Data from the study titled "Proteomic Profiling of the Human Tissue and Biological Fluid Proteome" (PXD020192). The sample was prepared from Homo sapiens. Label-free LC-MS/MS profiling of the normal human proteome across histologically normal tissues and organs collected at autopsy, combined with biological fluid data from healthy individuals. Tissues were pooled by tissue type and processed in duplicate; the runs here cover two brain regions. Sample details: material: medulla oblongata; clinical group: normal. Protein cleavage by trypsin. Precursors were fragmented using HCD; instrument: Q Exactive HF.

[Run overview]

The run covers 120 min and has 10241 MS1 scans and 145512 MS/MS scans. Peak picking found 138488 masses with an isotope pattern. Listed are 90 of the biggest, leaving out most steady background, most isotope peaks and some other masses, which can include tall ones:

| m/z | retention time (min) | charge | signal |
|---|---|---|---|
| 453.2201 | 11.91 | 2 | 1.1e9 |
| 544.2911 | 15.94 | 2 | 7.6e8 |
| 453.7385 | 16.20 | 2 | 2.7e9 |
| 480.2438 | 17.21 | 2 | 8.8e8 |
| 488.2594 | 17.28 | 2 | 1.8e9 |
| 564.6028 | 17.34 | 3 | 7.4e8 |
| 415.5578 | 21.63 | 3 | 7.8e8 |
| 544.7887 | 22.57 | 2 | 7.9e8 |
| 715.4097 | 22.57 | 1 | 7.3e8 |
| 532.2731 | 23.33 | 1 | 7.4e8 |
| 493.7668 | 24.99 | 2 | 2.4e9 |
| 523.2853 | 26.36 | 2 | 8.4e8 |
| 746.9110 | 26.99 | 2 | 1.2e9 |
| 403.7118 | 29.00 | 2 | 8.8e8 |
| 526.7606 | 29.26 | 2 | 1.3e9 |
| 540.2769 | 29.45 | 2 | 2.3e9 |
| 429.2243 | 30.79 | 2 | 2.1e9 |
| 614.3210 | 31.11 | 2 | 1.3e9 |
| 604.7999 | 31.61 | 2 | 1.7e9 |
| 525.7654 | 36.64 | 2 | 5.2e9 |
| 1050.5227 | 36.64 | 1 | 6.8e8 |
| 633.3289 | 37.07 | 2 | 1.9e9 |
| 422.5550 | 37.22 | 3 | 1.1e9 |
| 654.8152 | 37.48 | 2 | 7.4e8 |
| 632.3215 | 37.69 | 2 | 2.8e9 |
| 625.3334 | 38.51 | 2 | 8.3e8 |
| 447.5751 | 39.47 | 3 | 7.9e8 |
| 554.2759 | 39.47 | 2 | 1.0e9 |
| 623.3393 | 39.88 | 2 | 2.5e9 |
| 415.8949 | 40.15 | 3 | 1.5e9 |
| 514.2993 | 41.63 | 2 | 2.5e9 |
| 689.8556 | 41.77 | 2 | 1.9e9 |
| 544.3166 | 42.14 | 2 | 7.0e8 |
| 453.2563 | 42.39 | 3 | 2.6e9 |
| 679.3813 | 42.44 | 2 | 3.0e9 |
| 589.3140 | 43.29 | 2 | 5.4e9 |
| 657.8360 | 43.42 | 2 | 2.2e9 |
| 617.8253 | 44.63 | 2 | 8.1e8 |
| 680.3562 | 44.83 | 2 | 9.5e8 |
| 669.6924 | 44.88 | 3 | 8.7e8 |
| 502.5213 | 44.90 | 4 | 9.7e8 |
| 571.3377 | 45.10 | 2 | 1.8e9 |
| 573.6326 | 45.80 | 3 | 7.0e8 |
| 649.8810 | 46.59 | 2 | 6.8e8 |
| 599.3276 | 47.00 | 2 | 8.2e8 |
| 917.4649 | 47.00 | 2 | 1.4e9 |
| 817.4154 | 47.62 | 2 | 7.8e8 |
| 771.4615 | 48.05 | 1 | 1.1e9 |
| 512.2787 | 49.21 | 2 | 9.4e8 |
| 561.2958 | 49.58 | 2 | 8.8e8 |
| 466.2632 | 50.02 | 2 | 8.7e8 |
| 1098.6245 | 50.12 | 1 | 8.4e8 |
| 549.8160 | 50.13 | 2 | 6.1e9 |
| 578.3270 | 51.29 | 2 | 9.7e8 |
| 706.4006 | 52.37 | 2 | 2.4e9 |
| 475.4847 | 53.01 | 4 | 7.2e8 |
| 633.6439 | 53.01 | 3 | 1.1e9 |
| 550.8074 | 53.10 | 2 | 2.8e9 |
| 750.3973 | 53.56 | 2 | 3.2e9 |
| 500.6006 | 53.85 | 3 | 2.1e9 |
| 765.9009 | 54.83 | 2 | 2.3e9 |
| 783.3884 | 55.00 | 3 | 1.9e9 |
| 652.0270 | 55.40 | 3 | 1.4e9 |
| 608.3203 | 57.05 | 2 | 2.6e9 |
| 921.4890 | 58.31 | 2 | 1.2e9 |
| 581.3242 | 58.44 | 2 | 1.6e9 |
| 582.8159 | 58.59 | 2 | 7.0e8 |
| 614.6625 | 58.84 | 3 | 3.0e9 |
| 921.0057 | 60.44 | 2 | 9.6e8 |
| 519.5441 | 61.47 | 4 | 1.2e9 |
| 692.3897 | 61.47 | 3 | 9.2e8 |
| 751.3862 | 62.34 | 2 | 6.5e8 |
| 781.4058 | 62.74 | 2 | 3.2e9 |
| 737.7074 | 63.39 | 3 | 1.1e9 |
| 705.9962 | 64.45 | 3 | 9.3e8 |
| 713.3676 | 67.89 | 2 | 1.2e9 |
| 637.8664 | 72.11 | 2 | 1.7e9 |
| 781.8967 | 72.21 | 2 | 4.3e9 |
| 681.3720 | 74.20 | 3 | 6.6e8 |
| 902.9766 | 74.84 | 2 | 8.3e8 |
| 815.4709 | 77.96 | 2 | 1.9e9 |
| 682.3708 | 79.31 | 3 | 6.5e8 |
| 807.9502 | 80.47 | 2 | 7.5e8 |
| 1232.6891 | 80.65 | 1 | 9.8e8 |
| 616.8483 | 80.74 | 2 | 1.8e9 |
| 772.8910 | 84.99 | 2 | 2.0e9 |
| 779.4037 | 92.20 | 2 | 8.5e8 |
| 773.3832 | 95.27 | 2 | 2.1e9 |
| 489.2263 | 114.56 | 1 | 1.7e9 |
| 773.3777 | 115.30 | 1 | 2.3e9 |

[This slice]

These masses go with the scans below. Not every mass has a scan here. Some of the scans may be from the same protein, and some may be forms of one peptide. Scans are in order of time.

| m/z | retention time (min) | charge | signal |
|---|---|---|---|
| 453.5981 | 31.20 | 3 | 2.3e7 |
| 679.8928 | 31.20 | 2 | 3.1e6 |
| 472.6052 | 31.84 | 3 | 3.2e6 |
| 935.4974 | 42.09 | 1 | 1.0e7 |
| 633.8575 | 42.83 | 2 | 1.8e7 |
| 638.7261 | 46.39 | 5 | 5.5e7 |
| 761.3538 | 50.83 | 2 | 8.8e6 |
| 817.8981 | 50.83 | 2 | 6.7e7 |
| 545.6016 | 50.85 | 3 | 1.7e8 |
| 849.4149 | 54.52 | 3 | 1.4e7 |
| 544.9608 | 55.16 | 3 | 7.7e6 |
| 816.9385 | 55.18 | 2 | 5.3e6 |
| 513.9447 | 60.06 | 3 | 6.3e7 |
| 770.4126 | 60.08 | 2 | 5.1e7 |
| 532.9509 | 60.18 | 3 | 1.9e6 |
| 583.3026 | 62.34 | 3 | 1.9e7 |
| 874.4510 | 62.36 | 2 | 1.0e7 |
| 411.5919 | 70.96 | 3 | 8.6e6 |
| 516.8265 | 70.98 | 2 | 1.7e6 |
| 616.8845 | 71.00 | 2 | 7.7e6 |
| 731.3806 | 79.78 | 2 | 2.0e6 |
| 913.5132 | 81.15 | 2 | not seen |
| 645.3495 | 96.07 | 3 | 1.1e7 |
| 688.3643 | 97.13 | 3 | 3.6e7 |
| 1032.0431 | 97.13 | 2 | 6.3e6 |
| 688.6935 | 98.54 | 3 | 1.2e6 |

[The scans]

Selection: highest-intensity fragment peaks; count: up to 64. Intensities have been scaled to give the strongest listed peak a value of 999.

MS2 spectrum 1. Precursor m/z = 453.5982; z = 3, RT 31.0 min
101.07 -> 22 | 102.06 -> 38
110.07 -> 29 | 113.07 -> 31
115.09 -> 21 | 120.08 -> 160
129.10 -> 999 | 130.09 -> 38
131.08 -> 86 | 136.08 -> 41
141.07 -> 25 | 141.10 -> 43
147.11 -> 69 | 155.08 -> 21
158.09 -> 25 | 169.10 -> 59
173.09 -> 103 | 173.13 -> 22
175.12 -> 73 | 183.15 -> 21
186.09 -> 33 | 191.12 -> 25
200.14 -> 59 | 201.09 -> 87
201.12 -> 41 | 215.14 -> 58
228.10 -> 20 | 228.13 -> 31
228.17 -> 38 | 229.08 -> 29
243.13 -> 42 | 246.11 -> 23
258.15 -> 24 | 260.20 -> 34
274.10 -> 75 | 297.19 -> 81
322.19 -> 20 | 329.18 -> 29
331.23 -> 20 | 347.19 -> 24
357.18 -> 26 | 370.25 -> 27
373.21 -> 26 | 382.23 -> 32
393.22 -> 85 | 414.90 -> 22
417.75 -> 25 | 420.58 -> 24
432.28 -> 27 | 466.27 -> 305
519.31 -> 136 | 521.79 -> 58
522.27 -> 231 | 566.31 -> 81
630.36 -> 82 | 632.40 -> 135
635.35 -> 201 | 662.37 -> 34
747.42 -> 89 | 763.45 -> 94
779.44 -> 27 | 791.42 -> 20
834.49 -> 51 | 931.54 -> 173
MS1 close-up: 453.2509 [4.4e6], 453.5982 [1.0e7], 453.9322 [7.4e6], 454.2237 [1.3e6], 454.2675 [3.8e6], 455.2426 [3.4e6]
Likeliest peptide: VKAEPAKIEAFR
Match confidence: 99%
Competing matches: nothing close
Source protein: Phosphoglycerate kinase 1 (PGK1, P00558)
Peak assignments: 175.12 -> y1; 322.19 -> y2; 393.22 -> y3; 522.27 -> y4; 635.35 -> y5; 763.45 -> y6; 382.23 -> y6++; 834.49 -> y7; 417.75 -> y7++; 931.54 -> y8; 466.27 -> y8++; 566.31 -> y10++; 630.36 -> y11++; 420.58 -> y11+++; 228.17 -> b2; 158.09 -> y1-NH3; 521.79 -> y9-H2O++; 141.10 -> b3-H2O++; 297.19 -> internal-PAK; 329.18 -> internal-KAE; 102.06 -> imm. E; 120.08 -> imm. F

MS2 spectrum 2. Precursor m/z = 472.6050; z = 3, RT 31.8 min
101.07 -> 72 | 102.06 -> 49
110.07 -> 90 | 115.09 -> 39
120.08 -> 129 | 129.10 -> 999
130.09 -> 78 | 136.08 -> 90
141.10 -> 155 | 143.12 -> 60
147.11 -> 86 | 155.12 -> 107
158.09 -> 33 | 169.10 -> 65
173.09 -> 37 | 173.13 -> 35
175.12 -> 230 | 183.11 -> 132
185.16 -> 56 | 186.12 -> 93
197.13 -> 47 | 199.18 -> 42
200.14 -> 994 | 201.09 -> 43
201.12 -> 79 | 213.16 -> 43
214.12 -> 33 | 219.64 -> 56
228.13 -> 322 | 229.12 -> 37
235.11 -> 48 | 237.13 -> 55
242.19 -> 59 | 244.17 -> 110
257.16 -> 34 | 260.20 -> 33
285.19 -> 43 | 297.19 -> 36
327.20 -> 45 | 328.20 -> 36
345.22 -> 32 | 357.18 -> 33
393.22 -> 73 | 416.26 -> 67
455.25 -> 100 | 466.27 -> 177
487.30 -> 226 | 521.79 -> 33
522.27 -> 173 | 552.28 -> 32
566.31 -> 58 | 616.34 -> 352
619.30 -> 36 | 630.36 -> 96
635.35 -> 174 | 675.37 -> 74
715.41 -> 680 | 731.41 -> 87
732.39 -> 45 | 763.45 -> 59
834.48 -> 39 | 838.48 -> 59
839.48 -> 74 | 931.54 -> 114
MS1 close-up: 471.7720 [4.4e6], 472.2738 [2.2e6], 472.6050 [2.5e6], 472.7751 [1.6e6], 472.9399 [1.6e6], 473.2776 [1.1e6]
Compared with scan 1, the neutral mass is about 57.02 Da heavier. The peaks in common include that scan's y4, y5, y6, y7, y8, y8++, y10++ and y11++. Shifted by that mass: scan 1's b2 to 285.19.
Likeliest peptide: [Carbamidomethyl]-VKAEPAKIEAFR
Match confidence: 80%
Competing matches: none of these (confidence 20%)
Source protein: Phosphoglycerate kinase 1 (PGK1, P00558), if the peptide is right
Peak assignments: 175.12 -> y1; 393.22 -> y3; 522.27 -> y4; 635.35 -> y5; 763.45 -> y6; 834.48 -> y7; 931.54 -> y8; 466.27 -> y8++; 566.31 -> y10++; 630.36 -> y11++; 285.19 -> b2; 158.09 -> y1-NH3; 521.79 -> y9-H2O++; 129.10 -> a1; 297.19 -> internal-PAK; 102.06 -> imm. E; 120.08 -> imm. F

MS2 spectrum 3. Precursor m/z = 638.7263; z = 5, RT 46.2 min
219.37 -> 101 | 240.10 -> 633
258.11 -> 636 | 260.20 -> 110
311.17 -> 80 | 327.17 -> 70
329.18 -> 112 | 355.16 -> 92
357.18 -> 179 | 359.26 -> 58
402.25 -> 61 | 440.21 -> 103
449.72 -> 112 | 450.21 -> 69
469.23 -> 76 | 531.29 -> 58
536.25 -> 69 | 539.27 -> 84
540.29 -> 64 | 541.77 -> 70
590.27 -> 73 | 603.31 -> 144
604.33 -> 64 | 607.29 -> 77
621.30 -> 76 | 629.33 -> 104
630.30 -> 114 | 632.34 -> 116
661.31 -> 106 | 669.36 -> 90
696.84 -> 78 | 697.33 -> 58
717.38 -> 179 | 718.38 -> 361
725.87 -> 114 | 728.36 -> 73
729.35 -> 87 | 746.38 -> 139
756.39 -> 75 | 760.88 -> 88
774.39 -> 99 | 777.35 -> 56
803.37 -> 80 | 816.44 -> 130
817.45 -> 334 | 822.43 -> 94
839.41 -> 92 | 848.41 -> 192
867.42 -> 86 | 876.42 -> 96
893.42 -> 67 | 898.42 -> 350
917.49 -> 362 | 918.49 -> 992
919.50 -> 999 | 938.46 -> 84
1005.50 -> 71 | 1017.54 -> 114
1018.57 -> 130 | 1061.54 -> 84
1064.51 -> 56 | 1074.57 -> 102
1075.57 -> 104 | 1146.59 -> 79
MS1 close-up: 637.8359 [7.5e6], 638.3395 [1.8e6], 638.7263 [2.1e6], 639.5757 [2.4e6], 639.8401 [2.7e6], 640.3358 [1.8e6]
Likeliest peptide: no peptide assigned

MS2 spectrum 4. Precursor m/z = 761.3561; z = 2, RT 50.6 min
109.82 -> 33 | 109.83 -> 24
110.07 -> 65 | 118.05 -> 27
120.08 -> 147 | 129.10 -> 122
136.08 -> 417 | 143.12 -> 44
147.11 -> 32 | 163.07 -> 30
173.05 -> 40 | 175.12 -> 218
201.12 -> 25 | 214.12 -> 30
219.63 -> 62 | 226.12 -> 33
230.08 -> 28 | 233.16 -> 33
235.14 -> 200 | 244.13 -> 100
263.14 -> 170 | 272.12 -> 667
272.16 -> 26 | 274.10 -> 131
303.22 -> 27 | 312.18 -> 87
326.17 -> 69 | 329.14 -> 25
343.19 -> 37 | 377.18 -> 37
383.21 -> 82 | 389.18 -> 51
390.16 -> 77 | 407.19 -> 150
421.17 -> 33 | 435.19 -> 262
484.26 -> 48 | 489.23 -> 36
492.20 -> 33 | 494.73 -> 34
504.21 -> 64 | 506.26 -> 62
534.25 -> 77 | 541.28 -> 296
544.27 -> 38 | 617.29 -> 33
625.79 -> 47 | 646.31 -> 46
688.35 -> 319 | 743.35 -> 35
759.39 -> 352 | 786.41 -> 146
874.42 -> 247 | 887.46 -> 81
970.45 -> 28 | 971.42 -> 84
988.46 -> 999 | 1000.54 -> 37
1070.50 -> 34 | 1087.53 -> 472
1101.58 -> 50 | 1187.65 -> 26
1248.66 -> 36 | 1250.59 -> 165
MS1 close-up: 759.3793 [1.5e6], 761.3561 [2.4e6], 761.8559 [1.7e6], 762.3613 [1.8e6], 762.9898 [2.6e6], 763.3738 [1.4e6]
Likeliest peptide: GDVYVNDAFGTAHR
Match confidence: 99%
Competing matches: nothing close
Source protein: Phosphoglycerate kinase 1 (PGK1, P00558) (or a close relative)
Peak assignments: 175.12 -> y1; 312.18 -> y2; 383.21 -> y3; 484.26 -> y4; 541.28 -> y5; 688.35 -> y6; 759.39 -> y7; 874.42 -> y8; 988.46 -> y9; 494.73 -> y9++; 1087.53 -> y10; 544.27 -> y10++; 1250.59 -> y11; 625.79 -> y11++; 173.05 -> b2; 272.12 -> b3; 435.19 -> b4; 534.25 -> b5; 970.45 -> y9-H2O; 971.42 -> y9-NH3; 1070.50 -> y10-NH3; 617.29 -> y11-NH3++; 244.13 -> a3; 407.19 -> a4; 506.26 -> a5; 214.12 -> internal-VN; 230.08 -> internal-ND; 235.14 -> internal-VY-CO; 263.14 -> internal-VY; 329.14 -> internal-VND; 377.18 -> internal-YVN; 492.20 -> internal-YVND; 110.07 -> imm. H; 120.08 -> imm. F; 136.08 -> imm. Y

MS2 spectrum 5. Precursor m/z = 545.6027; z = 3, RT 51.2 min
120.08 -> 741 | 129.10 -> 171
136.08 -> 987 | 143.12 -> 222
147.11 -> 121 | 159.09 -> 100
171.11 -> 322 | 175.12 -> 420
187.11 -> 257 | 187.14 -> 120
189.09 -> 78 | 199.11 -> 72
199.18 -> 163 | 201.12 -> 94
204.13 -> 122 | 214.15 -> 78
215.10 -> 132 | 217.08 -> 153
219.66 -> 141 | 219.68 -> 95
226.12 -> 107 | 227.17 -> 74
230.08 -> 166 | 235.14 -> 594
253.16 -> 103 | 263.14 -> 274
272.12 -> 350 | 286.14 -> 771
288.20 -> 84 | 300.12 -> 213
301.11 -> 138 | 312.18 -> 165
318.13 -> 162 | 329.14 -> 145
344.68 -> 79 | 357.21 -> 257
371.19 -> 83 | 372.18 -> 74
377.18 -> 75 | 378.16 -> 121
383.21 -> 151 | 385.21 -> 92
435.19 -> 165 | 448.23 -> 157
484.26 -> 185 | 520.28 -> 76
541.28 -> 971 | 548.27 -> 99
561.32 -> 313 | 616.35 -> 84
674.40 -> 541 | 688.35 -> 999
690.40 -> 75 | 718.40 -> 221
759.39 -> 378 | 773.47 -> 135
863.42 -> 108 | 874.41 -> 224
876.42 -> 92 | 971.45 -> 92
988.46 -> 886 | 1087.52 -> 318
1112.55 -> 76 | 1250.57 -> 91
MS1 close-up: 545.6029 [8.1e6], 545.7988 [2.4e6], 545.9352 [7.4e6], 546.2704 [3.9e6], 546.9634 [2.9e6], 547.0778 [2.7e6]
Against scan 4, the neutral mass is about 113.09 Da heavier. The two peak together, so the shorter may have broken off the longer in the ion source. Shared peaks include scan 4's y3, y4, y5, y6, y7, y8, y9 and y10. Moved by the same mass: that scan's b2 to 286.14 (b3 here), b3 to 385.21 (b4 here), b4 to 548.27 (b5 here).
Likeliest peptide: LGDVYVNDAFGTAHR
Match confidence: 99%
Competing matches: nothing close
Source protein: Phosphoglycerate kinase 1 (PGK1, P00558) (or a close relative)
Peak assignments: 175.12 -> y1; 312.18 -> y2; 383.21 -> y3; 484.26 -> y4; 541.28 -> y5; 688.35 -> y6; 344.68 -> y6++; 759.39 -> y7; 874.41 -> y8; 988.46 -> y9; 1087.52 -> y10; 171.11 -> b2; 286.14 -> b3; 385.21 -> b4; 548.27 -> b5; 371.19 -> y7-H2O++; 143.12 -> a2; 357.21 -> a4; 520.28 -> a5; 187.11 -> internal-DV-CO; 215.10 -> internal-DV; 230.08 -> internal-ND; 235.14 -> internal-VY-CO; 263.14 -> internal-VY; 272.12 -> internal-GDV; 301.11 -> internal-NDA; 329.14 -> internal-VND; 377.18 -> internal-YVN; 378.16 -> internal-DVY; 435.19 -> internal-GDVY; 120.08 -> imm. F; 136.08 -> imm. Y

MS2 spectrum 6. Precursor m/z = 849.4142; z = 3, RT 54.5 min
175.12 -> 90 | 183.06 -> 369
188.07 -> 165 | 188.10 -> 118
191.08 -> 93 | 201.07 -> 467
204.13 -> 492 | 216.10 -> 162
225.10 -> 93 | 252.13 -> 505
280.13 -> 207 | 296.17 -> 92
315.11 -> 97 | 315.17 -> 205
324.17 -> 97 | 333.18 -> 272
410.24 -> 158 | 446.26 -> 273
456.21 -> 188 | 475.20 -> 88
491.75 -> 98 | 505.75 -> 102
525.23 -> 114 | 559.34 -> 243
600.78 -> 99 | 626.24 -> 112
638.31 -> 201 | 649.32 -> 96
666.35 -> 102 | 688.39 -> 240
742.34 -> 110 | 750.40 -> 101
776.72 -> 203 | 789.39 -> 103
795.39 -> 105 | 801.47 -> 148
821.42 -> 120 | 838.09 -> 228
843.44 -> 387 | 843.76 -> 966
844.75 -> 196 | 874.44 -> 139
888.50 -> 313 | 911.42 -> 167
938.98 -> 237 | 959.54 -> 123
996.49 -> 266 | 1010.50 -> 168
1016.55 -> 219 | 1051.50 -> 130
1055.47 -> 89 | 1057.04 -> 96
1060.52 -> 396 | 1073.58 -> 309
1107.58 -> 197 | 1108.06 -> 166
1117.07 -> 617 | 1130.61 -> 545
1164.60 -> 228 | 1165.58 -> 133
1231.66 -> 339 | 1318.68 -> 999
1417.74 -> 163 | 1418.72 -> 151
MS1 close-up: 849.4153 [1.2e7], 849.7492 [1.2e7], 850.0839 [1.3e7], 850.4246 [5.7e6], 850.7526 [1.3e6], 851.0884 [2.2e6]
Likeliest peptide: W[Dioxidation]NTEDKVSHVSTGGGASLELLEGK
Match confidence: 85%
Competing matches: none of these (confidence 15%)
Source protein: Phosphoglycerate kinase 1 (PGK1, P00558) (or a close relative)
Peak assignments: 204.13 -> y2; 333.18 -> y3; 446.26 -> y4; 559.34 -> y5; 688.39 -> y6; 801.47 -> y7; 888.50 -> y8; 959.54 -> y9; 1016.55 -> y10; 1073.58 -> y11; 1130.61 -> y12; 1231.66 -> y13; 1318.68 -> y14; 1417.74 -> y15; 821.42 -> y17++; 1057.04 -> y21++; 1107.58 -> y22++; 1164.60 -> y23++; 776.72 -> y23+++; 315.17 -> y3-H2O; 315.11 -> b2-H2O; 191.08 -> a1; 216.10 -> internal-TGG; 324.17 -> internal-VSH

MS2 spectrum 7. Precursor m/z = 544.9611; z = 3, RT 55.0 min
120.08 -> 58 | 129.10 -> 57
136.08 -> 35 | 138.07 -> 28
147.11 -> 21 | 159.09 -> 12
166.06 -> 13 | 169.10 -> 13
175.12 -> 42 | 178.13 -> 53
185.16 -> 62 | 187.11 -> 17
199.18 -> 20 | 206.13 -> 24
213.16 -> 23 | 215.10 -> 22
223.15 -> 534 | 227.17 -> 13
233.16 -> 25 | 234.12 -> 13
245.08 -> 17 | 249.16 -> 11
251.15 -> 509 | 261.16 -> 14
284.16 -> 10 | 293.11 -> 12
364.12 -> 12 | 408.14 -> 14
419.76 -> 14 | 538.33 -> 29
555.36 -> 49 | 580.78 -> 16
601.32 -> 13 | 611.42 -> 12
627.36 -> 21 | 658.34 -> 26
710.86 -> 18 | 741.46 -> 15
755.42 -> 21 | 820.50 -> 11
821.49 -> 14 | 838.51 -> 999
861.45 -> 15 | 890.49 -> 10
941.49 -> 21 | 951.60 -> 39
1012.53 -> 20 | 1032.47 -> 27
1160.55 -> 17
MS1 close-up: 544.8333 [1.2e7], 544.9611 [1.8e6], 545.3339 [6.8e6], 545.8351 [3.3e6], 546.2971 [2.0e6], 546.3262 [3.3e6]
Likeliest peptide: VLFLKDC[Carbamidomethyl]VGPEVEK
Match confidence: 90%
Competing matches: nothing close
Source protein: Phosphoglycerate kinase 1 (PGK1, P00558)
Peak assignments: 147.11 -> y1; 601.32 -> y5; 658.34 -> y6; 1032.47 -> y9; 580.78 -> y10++; 710.86 -> y12++; 213.16 -> b2; 129.10 -> y1-H2O; 185.16 -> a2; 120.08 -> imm. F

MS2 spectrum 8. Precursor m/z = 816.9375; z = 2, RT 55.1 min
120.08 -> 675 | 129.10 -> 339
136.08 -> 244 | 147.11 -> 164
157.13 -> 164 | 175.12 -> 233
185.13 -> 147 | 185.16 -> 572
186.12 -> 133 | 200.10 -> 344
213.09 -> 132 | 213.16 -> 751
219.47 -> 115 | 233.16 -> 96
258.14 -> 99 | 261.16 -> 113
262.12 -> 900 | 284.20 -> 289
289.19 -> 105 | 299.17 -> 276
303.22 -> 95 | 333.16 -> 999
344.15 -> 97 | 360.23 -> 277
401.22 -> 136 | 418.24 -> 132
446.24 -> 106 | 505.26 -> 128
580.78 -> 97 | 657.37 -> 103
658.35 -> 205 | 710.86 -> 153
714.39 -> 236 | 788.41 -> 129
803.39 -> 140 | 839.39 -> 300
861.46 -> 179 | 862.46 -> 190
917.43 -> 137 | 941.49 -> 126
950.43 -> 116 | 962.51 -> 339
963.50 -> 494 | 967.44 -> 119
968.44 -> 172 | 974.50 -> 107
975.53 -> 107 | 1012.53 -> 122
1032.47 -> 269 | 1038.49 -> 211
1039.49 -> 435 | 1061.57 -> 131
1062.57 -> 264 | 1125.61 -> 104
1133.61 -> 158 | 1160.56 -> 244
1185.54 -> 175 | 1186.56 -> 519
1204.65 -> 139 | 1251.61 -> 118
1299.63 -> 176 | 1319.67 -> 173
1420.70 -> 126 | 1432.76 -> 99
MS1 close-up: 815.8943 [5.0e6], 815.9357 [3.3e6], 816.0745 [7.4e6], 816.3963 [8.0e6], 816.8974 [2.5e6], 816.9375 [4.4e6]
Same neutral mass as scan 7, at another charge and at about the same time. Shared peaks include scan 7's b2, y1, y9, y10++ and y12++.
Likeliest peptide: VLFLKDC[Carbamidomethyl]VGPEVEK
Match confidence: 99%
Competing matches: nothing close
Source protein: Phosphoglycerate kinase 1 (PGK1, P00558)
Peak assignments: 147.11 -> y1; 917.43 -> y8; 1032.47 -> y9; 1160.56 -> y10; 580.78 -> y10++; 1420.70 -> y12; 710.86 -> y12++; 213.16 -> b2; 360.23 -> b3; 975.53 -> b8; 129.10 -> y1-H2O; 258.14 -> y2-H2O; 185.16 -> a2; 120.08 -> imm. F

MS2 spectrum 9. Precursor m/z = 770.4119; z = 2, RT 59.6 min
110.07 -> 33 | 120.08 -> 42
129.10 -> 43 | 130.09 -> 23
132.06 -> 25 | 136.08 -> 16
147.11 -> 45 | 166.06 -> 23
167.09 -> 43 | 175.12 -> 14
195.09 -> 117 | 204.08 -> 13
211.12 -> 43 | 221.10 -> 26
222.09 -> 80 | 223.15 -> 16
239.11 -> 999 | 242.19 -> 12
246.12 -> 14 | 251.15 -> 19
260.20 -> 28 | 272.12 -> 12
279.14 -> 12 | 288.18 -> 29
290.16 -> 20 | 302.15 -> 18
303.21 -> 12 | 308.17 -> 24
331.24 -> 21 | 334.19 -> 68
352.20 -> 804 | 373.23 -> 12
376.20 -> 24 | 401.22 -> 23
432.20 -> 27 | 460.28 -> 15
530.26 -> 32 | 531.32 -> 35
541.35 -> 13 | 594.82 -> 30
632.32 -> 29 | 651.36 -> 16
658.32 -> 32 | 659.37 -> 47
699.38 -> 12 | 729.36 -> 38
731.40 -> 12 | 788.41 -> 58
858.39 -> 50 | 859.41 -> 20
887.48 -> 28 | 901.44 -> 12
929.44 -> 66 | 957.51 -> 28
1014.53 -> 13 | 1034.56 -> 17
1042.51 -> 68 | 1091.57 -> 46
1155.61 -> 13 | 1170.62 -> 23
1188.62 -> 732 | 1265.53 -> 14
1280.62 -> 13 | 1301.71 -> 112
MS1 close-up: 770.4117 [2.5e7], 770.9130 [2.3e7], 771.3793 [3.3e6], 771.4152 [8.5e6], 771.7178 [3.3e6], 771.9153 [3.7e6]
Likeliest peptide: THLPGFVEQAEALK
Match confidence: 99%
Competing matches: nothing close
Source protein: Peroxiredoxin-5, mitochondrial (PRDX5, P30044)
Peak assignments: 147.11 -> y1; 260.20 -> y2; 331.24 -> y3; 460.28 -> y4; 531.32 -> y5; 659.37 -> y6; 788.41 -> y7; 887.48 -> y8; 1034.56 -> y9; 1091.57 -> y10; 1188.62 -> y11; 594.82 -> y11++; 1301.71 -> y12; 651.36 -> y12++; 239.11 -> b2; 352.20 -> b3; 1280.62 -> b12; 129.10 -> y1-H2O; 130.09 -> y1-NH3; 242.19 -> y2-H2O; 1170.62 -> y11-H2O; 221.10 -> b2-H2O; 334.19 -> b3-H2O; 211.12 -> a2; 223.15 -> internal-HL-CO; 251.15 -> internal-HL; 272.12 -> internal-AEA; 302.15 -> internal-PGF; 401.22 -> internal-PGFV; 530.26 -> internal-PGFVE; 658.32 -> internal-PGFVEQ; 110.07 -> imm. H; 120.08 -> imm. F

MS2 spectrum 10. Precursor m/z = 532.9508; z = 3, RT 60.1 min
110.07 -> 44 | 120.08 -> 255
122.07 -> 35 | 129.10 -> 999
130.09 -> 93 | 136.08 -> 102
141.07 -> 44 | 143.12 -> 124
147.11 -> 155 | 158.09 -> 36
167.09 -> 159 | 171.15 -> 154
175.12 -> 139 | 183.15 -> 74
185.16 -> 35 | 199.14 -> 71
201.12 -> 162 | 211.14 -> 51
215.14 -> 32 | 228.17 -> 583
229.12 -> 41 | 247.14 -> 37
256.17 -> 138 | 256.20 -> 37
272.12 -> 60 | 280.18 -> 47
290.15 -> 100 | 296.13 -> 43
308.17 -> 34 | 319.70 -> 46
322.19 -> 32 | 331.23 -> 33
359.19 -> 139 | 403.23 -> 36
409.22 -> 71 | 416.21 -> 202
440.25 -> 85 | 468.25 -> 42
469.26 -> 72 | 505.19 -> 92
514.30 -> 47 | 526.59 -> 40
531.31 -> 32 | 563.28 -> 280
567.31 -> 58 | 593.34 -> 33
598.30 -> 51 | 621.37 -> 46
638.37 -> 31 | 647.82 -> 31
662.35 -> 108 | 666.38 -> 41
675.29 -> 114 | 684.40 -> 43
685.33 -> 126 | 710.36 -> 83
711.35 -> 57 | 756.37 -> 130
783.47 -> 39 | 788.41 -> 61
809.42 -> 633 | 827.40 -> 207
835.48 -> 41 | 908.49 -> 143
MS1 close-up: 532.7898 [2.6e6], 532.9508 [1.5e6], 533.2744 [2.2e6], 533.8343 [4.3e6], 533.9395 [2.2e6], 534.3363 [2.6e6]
Compared with scan 9, the neutral mass is about 57.02 Da heavier. Recurring here: that scan's y1, y3, y5 and y7. Shifted by that mass: that scan's b2 to 296.13, b3 to 409.22.
Likeliest peptide: [Carbamidomethyl]-THLPGFVEQAEALK
Match confidence: 65%
Competing matches: TH[Carbamidomethyl]LPGFVEQAEALK (confidence 10%); none of these (confidence 25%)
Positional isomers that this scan does not fully resolve.
Source protein: Peroxiredoxin-5, mitochondrial (PRDX5, P30044), if the peptide is right
Peak assignments (best match): 147.11 -> y1; 331.23 -> y3; 531.31 -> y5; 788.41 -> y7; 296.13 -> b2; 409.22 -> b3; 563.28 -> b5; 710.36 -> b6; 809.42 -> b7; 129.10 -> y1-H2O; 130.09 -> y1-NH3; 272.12 -> internal-AEA; 110.07 -> imm. H; 120.08 -> imm. F

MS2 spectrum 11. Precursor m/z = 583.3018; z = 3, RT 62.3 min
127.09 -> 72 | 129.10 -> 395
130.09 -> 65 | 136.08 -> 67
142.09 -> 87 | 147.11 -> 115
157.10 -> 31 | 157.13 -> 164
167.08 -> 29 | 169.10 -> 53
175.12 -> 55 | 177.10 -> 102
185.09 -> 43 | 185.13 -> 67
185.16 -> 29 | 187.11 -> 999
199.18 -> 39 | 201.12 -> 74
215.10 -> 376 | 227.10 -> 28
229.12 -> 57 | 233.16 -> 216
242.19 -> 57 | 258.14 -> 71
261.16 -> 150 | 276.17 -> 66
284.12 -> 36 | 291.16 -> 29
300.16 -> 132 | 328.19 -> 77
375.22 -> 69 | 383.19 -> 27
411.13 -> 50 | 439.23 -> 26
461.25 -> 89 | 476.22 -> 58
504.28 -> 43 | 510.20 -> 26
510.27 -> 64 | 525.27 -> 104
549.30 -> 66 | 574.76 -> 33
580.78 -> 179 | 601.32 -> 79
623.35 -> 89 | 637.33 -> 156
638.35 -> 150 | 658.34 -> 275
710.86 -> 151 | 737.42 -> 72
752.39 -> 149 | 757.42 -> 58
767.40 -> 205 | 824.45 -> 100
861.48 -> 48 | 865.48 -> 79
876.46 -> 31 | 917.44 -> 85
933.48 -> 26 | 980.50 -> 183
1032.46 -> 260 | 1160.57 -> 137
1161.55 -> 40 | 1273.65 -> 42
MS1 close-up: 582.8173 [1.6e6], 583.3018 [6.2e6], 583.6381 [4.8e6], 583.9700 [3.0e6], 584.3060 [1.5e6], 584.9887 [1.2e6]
Against scan 7, the neutral mass is about 115.02 Da heavier. The peaks in common include that scan's y1, y5, y6, y9, y10++ and y12++. Shifted by that mass: that scan's b2 to 328.19 (b3 here).
Likeliest peptide: DVLFLKDC[Carbamidomethyl]VGPEVEK
Match confidence: 99%
Competing matches: nothing close
Source protein: Phosphoglycerate kinase 1 (PGK1, P00558)
Peak assignments: 147.11 -> y1; 375.22 -> y3; 601.32 -> y5; 658.34 -> y6; 917.44 -> y8; 1032.46 -> y9; 1160.57 -> y10; 580.78 -> y10++; 1273.65 -> y11; 637.33 -> y11++; 710.86 -> y12++; 767.40 -> y13++; 215.10 -> b2; 328.19 -> b3; 129.10 -> y1-H2O; 130.09 -> y1-NH3; 258.14 -> y2-H2O; 187.11 -> a2; 157.10 -> internal-VG; 201.12 -> internal-EV-CO; 227.10 -> internal-PE; 229.12 -> internal-EV; 233.16 -> internal-LF-CO; 242.19 -> internal-LK; 261.16 -> internal-LF; 284.12 -> internal-GPE; 383.19 -> internal-VGPE; 504.28 -> internal-FLKD

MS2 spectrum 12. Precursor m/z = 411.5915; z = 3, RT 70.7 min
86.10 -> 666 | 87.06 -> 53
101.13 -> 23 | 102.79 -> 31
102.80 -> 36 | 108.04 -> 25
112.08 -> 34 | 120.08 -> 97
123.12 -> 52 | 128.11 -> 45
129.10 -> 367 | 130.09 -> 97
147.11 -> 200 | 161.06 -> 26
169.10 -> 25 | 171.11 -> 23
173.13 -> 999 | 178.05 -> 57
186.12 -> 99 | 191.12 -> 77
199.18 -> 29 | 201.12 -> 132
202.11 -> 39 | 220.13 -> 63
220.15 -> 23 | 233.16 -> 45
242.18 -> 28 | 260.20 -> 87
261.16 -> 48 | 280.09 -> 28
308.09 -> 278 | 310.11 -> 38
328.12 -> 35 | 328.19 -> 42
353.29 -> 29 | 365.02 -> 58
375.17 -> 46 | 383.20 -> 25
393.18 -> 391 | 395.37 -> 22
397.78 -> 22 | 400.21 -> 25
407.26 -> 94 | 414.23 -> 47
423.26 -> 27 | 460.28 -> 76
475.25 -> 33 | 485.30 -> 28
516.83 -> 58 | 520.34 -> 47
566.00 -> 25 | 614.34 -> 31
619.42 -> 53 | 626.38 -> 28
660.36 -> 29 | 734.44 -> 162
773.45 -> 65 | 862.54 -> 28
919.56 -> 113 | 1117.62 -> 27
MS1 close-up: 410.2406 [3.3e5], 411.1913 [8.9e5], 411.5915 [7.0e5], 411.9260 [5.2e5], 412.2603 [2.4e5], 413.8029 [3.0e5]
Likeliest peptide: SLLGKDVLFLK
Match confidence: 99%
Competing matches: nothing close
Source protein: Phosphoglycerate kinase 1 (PGK1, P00558) (or a close relative)
Peak assignments: 147.11 -> y1; 260.20 -> y2; 407.26 -> y3; 520.34 -> y4; 619.42 -> y5; 734.44 -> y6; 862.54 -> y7; 919.56 -> y8; 460.28 -> y8++; 516.83 -> y9++; 201.12 -> b2; 614.34 -> b6; 129.10 -> y1-H2O; 130.09 -> y1-NH3; 242.18 -> y2-H2O; 423.26 -> y7-NH3++; 173.13 -> a2; 171.11 -> internal-LG; 186.12 -> internal-GK; 233.16 -> internal-LF-CO; 261.16 -> internal-LF; 328.19 -> internal-DVL; 414.23 -> internal-LGKD; 475.25 -> internal-DVLF; 86.10 -> imm. L/I; 120.08 -> imm. F

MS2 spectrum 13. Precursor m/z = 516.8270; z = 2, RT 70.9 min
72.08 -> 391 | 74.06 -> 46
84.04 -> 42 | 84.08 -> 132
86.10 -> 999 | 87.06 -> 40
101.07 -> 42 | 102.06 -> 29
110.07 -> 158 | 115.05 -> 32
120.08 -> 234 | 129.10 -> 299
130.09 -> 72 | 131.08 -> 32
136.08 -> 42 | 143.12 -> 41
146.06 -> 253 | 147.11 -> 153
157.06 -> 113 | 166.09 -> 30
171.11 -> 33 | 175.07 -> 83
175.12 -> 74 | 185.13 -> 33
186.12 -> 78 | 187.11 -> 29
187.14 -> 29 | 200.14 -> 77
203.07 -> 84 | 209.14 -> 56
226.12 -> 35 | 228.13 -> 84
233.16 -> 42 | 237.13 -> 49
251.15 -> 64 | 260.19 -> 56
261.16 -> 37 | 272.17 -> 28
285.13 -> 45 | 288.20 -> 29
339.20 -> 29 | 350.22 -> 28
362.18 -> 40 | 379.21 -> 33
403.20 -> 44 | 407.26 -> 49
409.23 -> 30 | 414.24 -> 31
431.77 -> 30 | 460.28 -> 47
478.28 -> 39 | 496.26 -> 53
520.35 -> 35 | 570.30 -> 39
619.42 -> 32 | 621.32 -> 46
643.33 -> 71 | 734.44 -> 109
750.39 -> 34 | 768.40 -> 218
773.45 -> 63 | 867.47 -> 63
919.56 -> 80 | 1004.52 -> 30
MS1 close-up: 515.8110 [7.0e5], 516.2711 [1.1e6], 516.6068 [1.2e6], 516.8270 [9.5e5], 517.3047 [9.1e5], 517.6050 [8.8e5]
Compared with scan 12, the neutral mass is about 200.11 Da lighter. The two peak together, so the shorter may have broken off the longer in the ion source. Recurring here: scan 12's y1, y2, y3, y4, y5, y6, y8 and y8++. Shifted by that mass: that scan's b6 to 414.24 (b4 here).
Likeliest peptide: LGKDVLFLK
Match confidence: 99%
Competing matches: nothing close
Source protein: Phosphoglycerate kinase 1 (PGK1, P00558) (or a close relative)
Peak assignments: 147.11 -> y1; 260.19 -> y2; 407.26 -> y3; 520.35 -> y4; 619.42 -> y5; 734.44 -> y6; 431.77 -> y7++; 919.56 -> y8; 460.28 -> y8++; 171.11 -> b2; 414.24 -> b4; 773.45 -> b7; 129.10 -> y1-H2O; 130.09 -> y1-NH3; 143.12 -> a2; 186.12 -> internal-GK; 233.16 -> internal-LF-CO; 261.16 -> internal-LF; 72.08 -> imm. V; 84.08 -> imm. K-NH3; 86.10 -> imm. L/I; 120.08 -> imm. F

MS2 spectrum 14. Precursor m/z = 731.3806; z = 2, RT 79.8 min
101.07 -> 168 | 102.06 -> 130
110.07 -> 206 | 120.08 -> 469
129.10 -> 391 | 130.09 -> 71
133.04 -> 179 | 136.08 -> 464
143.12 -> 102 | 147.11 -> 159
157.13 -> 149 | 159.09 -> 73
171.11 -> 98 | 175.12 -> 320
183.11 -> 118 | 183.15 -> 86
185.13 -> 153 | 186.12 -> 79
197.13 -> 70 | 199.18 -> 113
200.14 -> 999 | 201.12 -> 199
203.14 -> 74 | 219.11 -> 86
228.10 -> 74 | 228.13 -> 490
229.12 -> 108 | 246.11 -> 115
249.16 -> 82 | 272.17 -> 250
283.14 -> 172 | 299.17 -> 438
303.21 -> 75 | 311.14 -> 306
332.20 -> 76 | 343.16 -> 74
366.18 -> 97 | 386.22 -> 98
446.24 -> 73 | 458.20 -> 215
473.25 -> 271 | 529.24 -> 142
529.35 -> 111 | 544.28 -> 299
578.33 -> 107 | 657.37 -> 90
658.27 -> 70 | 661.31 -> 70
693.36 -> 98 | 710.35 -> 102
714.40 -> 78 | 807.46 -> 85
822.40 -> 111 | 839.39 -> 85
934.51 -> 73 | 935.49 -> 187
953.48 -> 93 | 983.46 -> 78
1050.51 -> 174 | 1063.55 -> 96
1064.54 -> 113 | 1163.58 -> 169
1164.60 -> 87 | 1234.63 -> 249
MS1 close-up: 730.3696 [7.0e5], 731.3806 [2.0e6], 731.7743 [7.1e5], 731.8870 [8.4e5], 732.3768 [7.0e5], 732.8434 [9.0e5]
Likeliest peptide: [Carbamidomethyl]-GLALDLEDGNFLK
Match confidence: 65%
Competing matches: none of these (confidence 35%)
Source protein: 5'-nucleotidase domain-containing protein 1 (NT5DC1, Q5TFE4), if the peptide is right
Peak assignments: 147.11 -> y1; 578.33 -> y5; 693.36 -> y6; 822.40 -> y7; 935.49 -> y8; 1050.51 -> y9; 1234.63 -> y11; 228.13 -> b2; 299.17 -> b3; 129.10 -> y1-H2O; 130.09 -> y1-NH3; 200.14 -> a2; 102.06 -> imm. E; 120.08 -> imm. F

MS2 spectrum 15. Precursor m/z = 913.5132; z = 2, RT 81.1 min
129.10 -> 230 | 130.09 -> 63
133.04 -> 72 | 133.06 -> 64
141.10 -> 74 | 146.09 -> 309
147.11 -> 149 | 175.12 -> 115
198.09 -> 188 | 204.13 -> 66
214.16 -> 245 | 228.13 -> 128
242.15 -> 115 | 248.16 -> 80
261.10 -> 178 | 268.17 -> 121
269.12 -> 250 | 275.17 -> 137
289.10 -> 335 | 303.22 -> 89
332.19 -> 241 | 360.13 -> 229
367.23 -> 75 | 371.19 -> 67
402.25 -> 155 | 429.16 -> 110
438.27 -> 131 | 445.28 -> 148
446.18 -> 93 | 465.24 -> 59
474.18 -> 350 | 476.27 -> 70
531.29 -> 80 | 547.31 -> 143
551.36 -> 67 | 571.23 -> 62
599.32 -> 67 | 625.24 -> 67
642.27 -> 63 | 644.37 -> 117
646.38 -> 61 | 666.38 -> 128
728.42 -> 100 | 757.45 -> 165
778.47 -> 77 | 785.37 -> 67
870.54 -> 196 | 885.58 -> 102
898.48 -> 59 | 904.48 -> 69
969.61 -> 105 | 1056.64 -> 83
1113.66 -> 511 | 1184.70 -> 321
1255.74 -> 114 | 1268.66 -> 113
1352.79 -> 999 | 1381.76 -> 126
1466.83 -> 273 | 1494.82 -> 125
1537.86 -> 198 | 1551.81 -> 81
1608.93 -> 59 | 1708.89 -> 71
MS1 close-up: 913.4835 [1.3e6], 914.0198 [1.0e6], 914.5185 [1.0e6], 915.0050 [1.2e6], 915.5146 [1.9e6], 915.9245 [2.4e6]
Likeliest peptide: [Carbamidomethyl]-ALESPERPFLAILGGAK
Match confidence: 65%
Competing matches: none of these (confidence 35%)
Source protein: Phosphoglycerate kinase 1 (PGK1, P00558), if the peptide is right
Peak assignments: 147.11 -> y1; 275.17 -> y3; 332.19 -> y4; 445.28 -> y5; 728.42 -> y14++; 242.15 -> b2; 371.19 -> b3; 599.32 -> b10++; 1268.66 -> b11; 1381.76 -> b12; 1494.82 -> b13; 129.10 -> y1-H2O; 130.09 -> y1-NH3; 214.16 -> a2; 1466.83 -> a13

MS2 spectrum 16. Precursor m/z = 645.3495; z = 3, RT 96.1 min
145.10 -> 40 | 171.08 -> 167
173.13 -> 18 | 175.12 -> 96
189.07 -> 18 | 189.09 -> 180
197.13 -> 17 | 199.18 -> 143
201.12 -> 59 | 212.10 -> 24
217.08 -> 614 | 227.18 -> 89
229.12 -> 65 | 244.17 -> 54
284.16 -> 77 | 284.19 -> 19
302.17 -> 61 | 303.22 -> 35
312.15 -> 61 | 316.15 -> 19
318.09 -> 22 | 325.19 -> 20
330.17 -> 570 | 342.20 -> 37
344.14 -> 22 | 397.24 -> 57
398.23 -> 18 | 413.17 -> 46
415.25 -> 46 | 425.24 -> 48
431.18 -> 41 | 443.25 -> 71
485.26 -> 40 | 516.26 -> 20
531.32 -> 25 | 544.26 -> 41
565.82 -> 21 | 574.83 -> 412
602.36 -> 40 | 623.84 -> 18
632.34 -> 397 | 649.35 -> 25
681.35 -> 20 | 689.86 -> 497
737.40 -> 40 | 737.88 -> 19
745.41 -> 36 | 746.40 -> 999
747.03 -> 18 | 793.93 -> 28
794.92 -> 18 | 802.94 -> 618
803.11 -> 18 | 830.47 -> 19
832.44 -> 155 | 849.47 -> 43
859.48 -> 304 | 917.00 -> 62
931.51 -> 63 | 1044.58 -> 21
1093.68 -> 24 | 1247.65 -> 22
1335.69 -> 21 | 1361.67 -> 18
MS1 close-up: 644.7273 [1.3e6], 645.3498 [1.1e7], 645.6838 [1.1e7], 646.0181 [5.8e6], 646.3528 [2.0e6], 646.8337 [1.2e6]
Likeliest peptide: TDLLLDDSLVSIFGNRR
Match confidence: 99%
Competing matches: nothing close
Source protein: Peroxiredoxin-5, mitochondrial (PRDX5, P30044)
Peak assignments: 175.12 -> y1; 649.35 -> y5; 849.47 -> y7; 425.24 -> y7++; 531.32 -> y9++; 574.83 -> y10++; 632.34 -> y11++; 689.86 -> y12++; 746.40 -> y13++; 802.94 -> y14++; 859.48 -> y15++; 917.00 -> y16++; 217.08 -> b2; 330.17 -> b3; 443.25 -> b4; 485.26 -> y4-NH3; 745.41 -> y6-NH3; 832.44 -> y7-NH3; 931.51 -> y8-NH3; 565.82 -> y10-H2O++; 623.84 -> y11-NH3++; 1361.67 -> y12-NH3; 737.40 -> y13-H2O++; 737.88 -> y13-NH3++; 793.93 -> y14-H2O++; 312.15 -> b3-H2O; 189.09 -> a2; 302.17 -> a3; 415.25 -> a4; 173.13 -> internal-SL-CO; 199.18 -> internal-LL-CO; 201.12 -> internal-SL; 227.18 -> internal-LL; 229.12 -> internal-DL; 316.15 -> internal-DSL; 318.09 -> internal-DDS; 342.20 -> internal-DLL; 344.14 -> internal-LDD; 431.18 -> internal-LDDS

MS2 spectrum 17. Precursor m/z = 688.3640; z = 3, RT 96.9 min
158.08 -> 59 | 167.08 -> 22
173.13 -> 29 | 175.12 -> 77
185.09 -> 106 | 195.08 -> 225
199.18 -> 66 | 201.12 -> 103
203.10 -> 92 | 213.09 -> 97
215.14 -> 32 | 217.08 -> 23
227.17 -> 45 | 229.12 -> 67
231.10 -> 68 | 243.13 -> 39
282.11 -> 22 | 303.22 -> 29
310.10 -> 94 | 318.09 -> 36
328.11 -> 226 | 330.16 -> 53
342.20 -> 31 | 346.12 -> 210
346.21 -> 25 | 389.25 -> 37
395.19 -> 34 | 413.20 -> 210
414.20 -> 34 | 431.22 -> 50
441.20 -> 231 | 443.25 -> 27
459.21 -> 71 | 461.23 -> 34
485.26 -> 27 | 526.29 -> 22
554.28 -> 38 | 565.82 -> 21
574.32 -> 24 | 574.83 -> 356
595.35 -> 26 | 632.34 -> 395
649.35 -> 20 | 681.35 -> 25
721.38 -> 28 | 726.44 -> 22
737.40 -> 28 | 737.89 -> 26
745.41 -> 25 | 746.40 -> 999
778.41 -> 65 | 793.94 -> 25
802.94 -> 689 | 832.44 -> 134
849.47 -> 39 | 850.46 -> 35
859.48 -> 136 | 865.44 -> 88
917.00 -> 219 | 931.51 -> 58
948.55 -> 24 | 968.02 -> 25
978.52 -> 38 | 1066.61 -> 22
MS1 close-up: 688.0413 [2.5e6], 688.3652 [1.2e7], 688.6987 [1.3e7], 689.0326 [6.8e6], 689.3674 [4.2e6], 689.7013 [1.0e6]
Relative to scan 16, the neutral mass is about 129.04 Da heavier. Recurring here: scan 16's y5, y7, y10++, y11++, y13++, y14++, y15++ and y16++. Moved by the same mass: that scan's b2 to 346.12 (b3 here), b3 to 459.21 (b4 here).
Likeliest peptide: ETDLLLDDSLVSIFGNRR
Match confidence: 99%
Competing matches: nothing close
Source protein: Peroxiredoxin-5, mitochondrial (PRDX5, P30044)
Peak assignments: 175.12 -> y1; 649.35 -> y5; 849.47 -> y7; 948.55 -> y8; 574.83 -> y10++; 632.34 -> y11++; 746.40 -> y13++; 802.94 -> y14++; 859.48 -> y15++; 917.00 -> y16++; 231.10 -> b2; 346.12 -> b3; 459.21 -> b4; 485.26 -> y4-NH3; 243.13 -> y4-NH3++; 745.41 -> y6-NH3; 832.44 -> y7-NH3; 931.51 -> y8-NH3; 565.82 -> y10-H2O++; 681.35 -> y12-NH3++; 737.89 -> y13-NH3++; 793.94 -> y14-H2O++; 213.09 -> b2-H2O; 328.11 -> b3-H2O; 441.20 -> b4-H2O; 554.28 -> b5-H2O; 203.10 -> a2; 431.22 -> a4; 173.13 -> internal-SL-CO; 199.18 -> internal-LL-CO; 201.12 -> internal-SL; 217.08 -> internal-TD; 227.17 -> internal-LL; 229.12 -> internal-DL; 318.09 -> internal-DDS; 330.16 -> internal-TDL; 342.20 -> internal-DLL; 443.25 -> internal-TDLL

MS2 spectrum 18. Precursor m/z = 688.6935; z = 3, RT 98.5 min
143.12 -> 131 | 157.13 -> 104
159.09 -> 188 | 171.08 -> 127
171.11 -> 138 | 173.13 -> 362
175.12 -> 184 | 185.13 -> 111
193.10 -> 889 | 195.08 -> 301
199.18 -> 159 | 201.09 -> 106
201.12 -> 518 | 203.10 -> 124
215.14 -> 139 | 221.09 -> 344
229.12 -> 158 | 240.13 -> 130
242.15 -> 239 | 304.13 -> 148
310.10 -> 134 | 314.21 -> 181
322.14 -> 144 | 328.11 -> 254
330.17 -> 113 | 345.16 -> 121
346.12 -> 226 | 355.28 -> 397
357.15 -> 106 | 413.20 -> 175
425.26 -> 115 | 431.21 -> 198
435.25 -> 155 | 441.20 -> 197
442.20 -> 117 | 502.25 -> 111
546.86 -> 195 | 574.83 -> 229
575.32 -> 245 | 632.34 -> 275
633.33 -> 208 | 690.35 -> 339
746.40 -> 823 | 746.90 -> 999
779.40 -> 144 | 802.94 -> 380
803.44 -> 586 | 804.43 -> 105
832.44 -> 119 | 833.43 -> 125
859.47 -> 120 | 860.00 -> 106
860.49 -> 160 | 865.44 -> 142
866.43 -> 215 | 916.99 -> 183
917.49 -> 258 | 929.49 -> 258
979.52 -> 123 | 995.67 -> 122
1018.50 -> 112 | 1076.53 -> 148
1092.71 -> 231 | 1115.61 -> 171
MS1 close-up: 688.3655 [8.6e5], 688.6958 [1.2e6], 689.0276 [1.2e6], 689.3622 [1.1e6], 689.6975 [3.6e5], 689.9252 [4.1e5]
Likeliest peptide: ETDLLLDDSLVSIFGN[Deamidated]RR
Match confidence: 40%
Competing matches: ETDLLLDDSLVSIFGNRR with an M+1 precursor (confidence 20%); none of these (confidence 40%)
The 1 Da shift has two readings: isotope or deamidation.
Source protein: Peroxiredoxin-5, mitochondrial (PRDX5, P30044), if the peptide is right
Peak assignments (best match): 175.12 -> y1; 575.32 -> y10++; 690.35 -> y12++; 746.90 -> y13++; 803.44 -> y14++; 917.49 -> y16++; 346.12 -> b3; 746.40 -> y6-NH3; 832.44 -> y7-H2O; 833.43 -> y7-NH3; 328.11 -> b3-H2O; 441.20 -> b4-H2O; 203.10 -> a2; 330.17 -> internal-TDL

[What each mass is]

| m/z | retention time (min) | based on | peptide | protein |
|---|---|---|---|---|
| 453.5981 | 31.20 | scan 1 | VKAEPAKIEAFR | PGK1 |
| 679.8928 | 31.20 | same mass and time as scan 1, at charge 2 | VKAEPAKIEAFR | PGK1 |
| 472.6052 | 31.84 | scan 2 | [Carbamidomethyl]-VKAEPAKIEAFR (uncertain) | PGK1, if the peptide is right |
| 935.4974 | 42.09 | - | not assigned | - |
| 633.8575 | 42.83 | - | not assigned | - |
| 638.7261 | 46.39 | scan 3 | not assigned | - |
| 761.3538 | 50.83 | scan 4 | GDVYVNDAFGTAHR | PGK1 (or a close relative) |
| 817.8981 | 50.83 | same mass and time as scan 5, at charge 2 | LGDVYVNDAFGTAHR | PGK1 (or a close relative) |
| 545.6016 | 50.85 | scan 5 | LGDVYVNDAFGTAHR | PGK1 (or a close relative) |
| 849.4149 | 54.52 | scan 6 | W[Dioxidation]NTEDKVSHVSTGGGASLELLEGK | PGK1 (or a close relative) |
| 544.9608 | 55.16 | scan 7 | VLFLKDC[Carbamidomethyl]VGPEVEK | PGK1 |
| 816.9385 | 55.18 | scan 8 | VLFLKDC[Carbamidomethyl]VGPEVEK | PGK1 |
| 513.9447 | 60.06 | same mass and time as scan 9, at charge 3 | THLPGFVEQAEALK | PRDX5 |
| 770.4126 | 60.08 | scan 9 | THLPGFVEQAEALK | PRDX5 |
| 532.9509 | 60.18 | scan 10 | [Carbamidomethyl]-THLPGFVEQAEALK (uncertain) | PRDX5, if the peptide is right |
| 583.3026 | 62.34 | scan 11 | DVLFLKDC[Carbamidomethyl]VGPEVEK | PGK1 |
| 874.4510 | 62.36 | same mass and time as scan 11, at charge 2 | DVLFLKDC[Carbamidomethyl]VGPEVEK | PGK1 |
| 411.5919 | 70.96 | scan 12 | SLLGKDVLFLK | PGK1 (or a close relative) |
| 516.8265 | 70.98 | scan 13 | LGKDVLFLK | PGK1 (or a close relative) |
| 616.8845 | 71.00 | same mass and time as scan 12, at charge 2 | SLLGKDVLFLK | PGK1 (or a close relative) |
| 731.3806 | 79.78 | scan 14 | [Carbamidomethyl]-GLALDLEDGNFLK (uncertain) | NT5DC1, if the peptide is right |
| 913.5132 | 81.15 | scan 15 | [Carbamidomethyl]-ALESPERPFLAILGGAK (uncertain) | PGK1, if the peptide is right |
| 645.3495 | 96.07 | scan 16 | TDLLLDDSLVSIFGNRR | PRDX5 |
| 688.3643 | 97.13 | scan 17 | ETDLLLDDSLVSIFGNRR | PRDX5 |
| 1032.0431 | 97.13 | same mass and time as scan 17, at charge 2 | ETDLLLDDSLVSIFGNRR | PRDX5 |
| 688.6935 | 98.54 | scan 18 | ETDLLLDDSLVSIFGN[Deamidated]RR (only a guess) | PRDX5, if the peptide is right |

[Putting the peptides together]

- Scans 1, 4, 5, 6, 7, 8, 11, 12 and 13: 8 peptides of Phosphoglycerate kinase 1 (PGK1, P00558). These scans cover residues 87-106, 140-151, 157-171 and 383-406 of its 417 residues. 5 of the peptides could also come from a close relative. Scans 2 and 15 may belong here too.
- Scans 9, 16 and 17: 3 peptides of Peroxiredoxin-5, mitochondrial (PRDX5, P30044). These scans cover residues 103-116 and 160-177 of its 214 residues. Scans 10 and 18 may belong here too.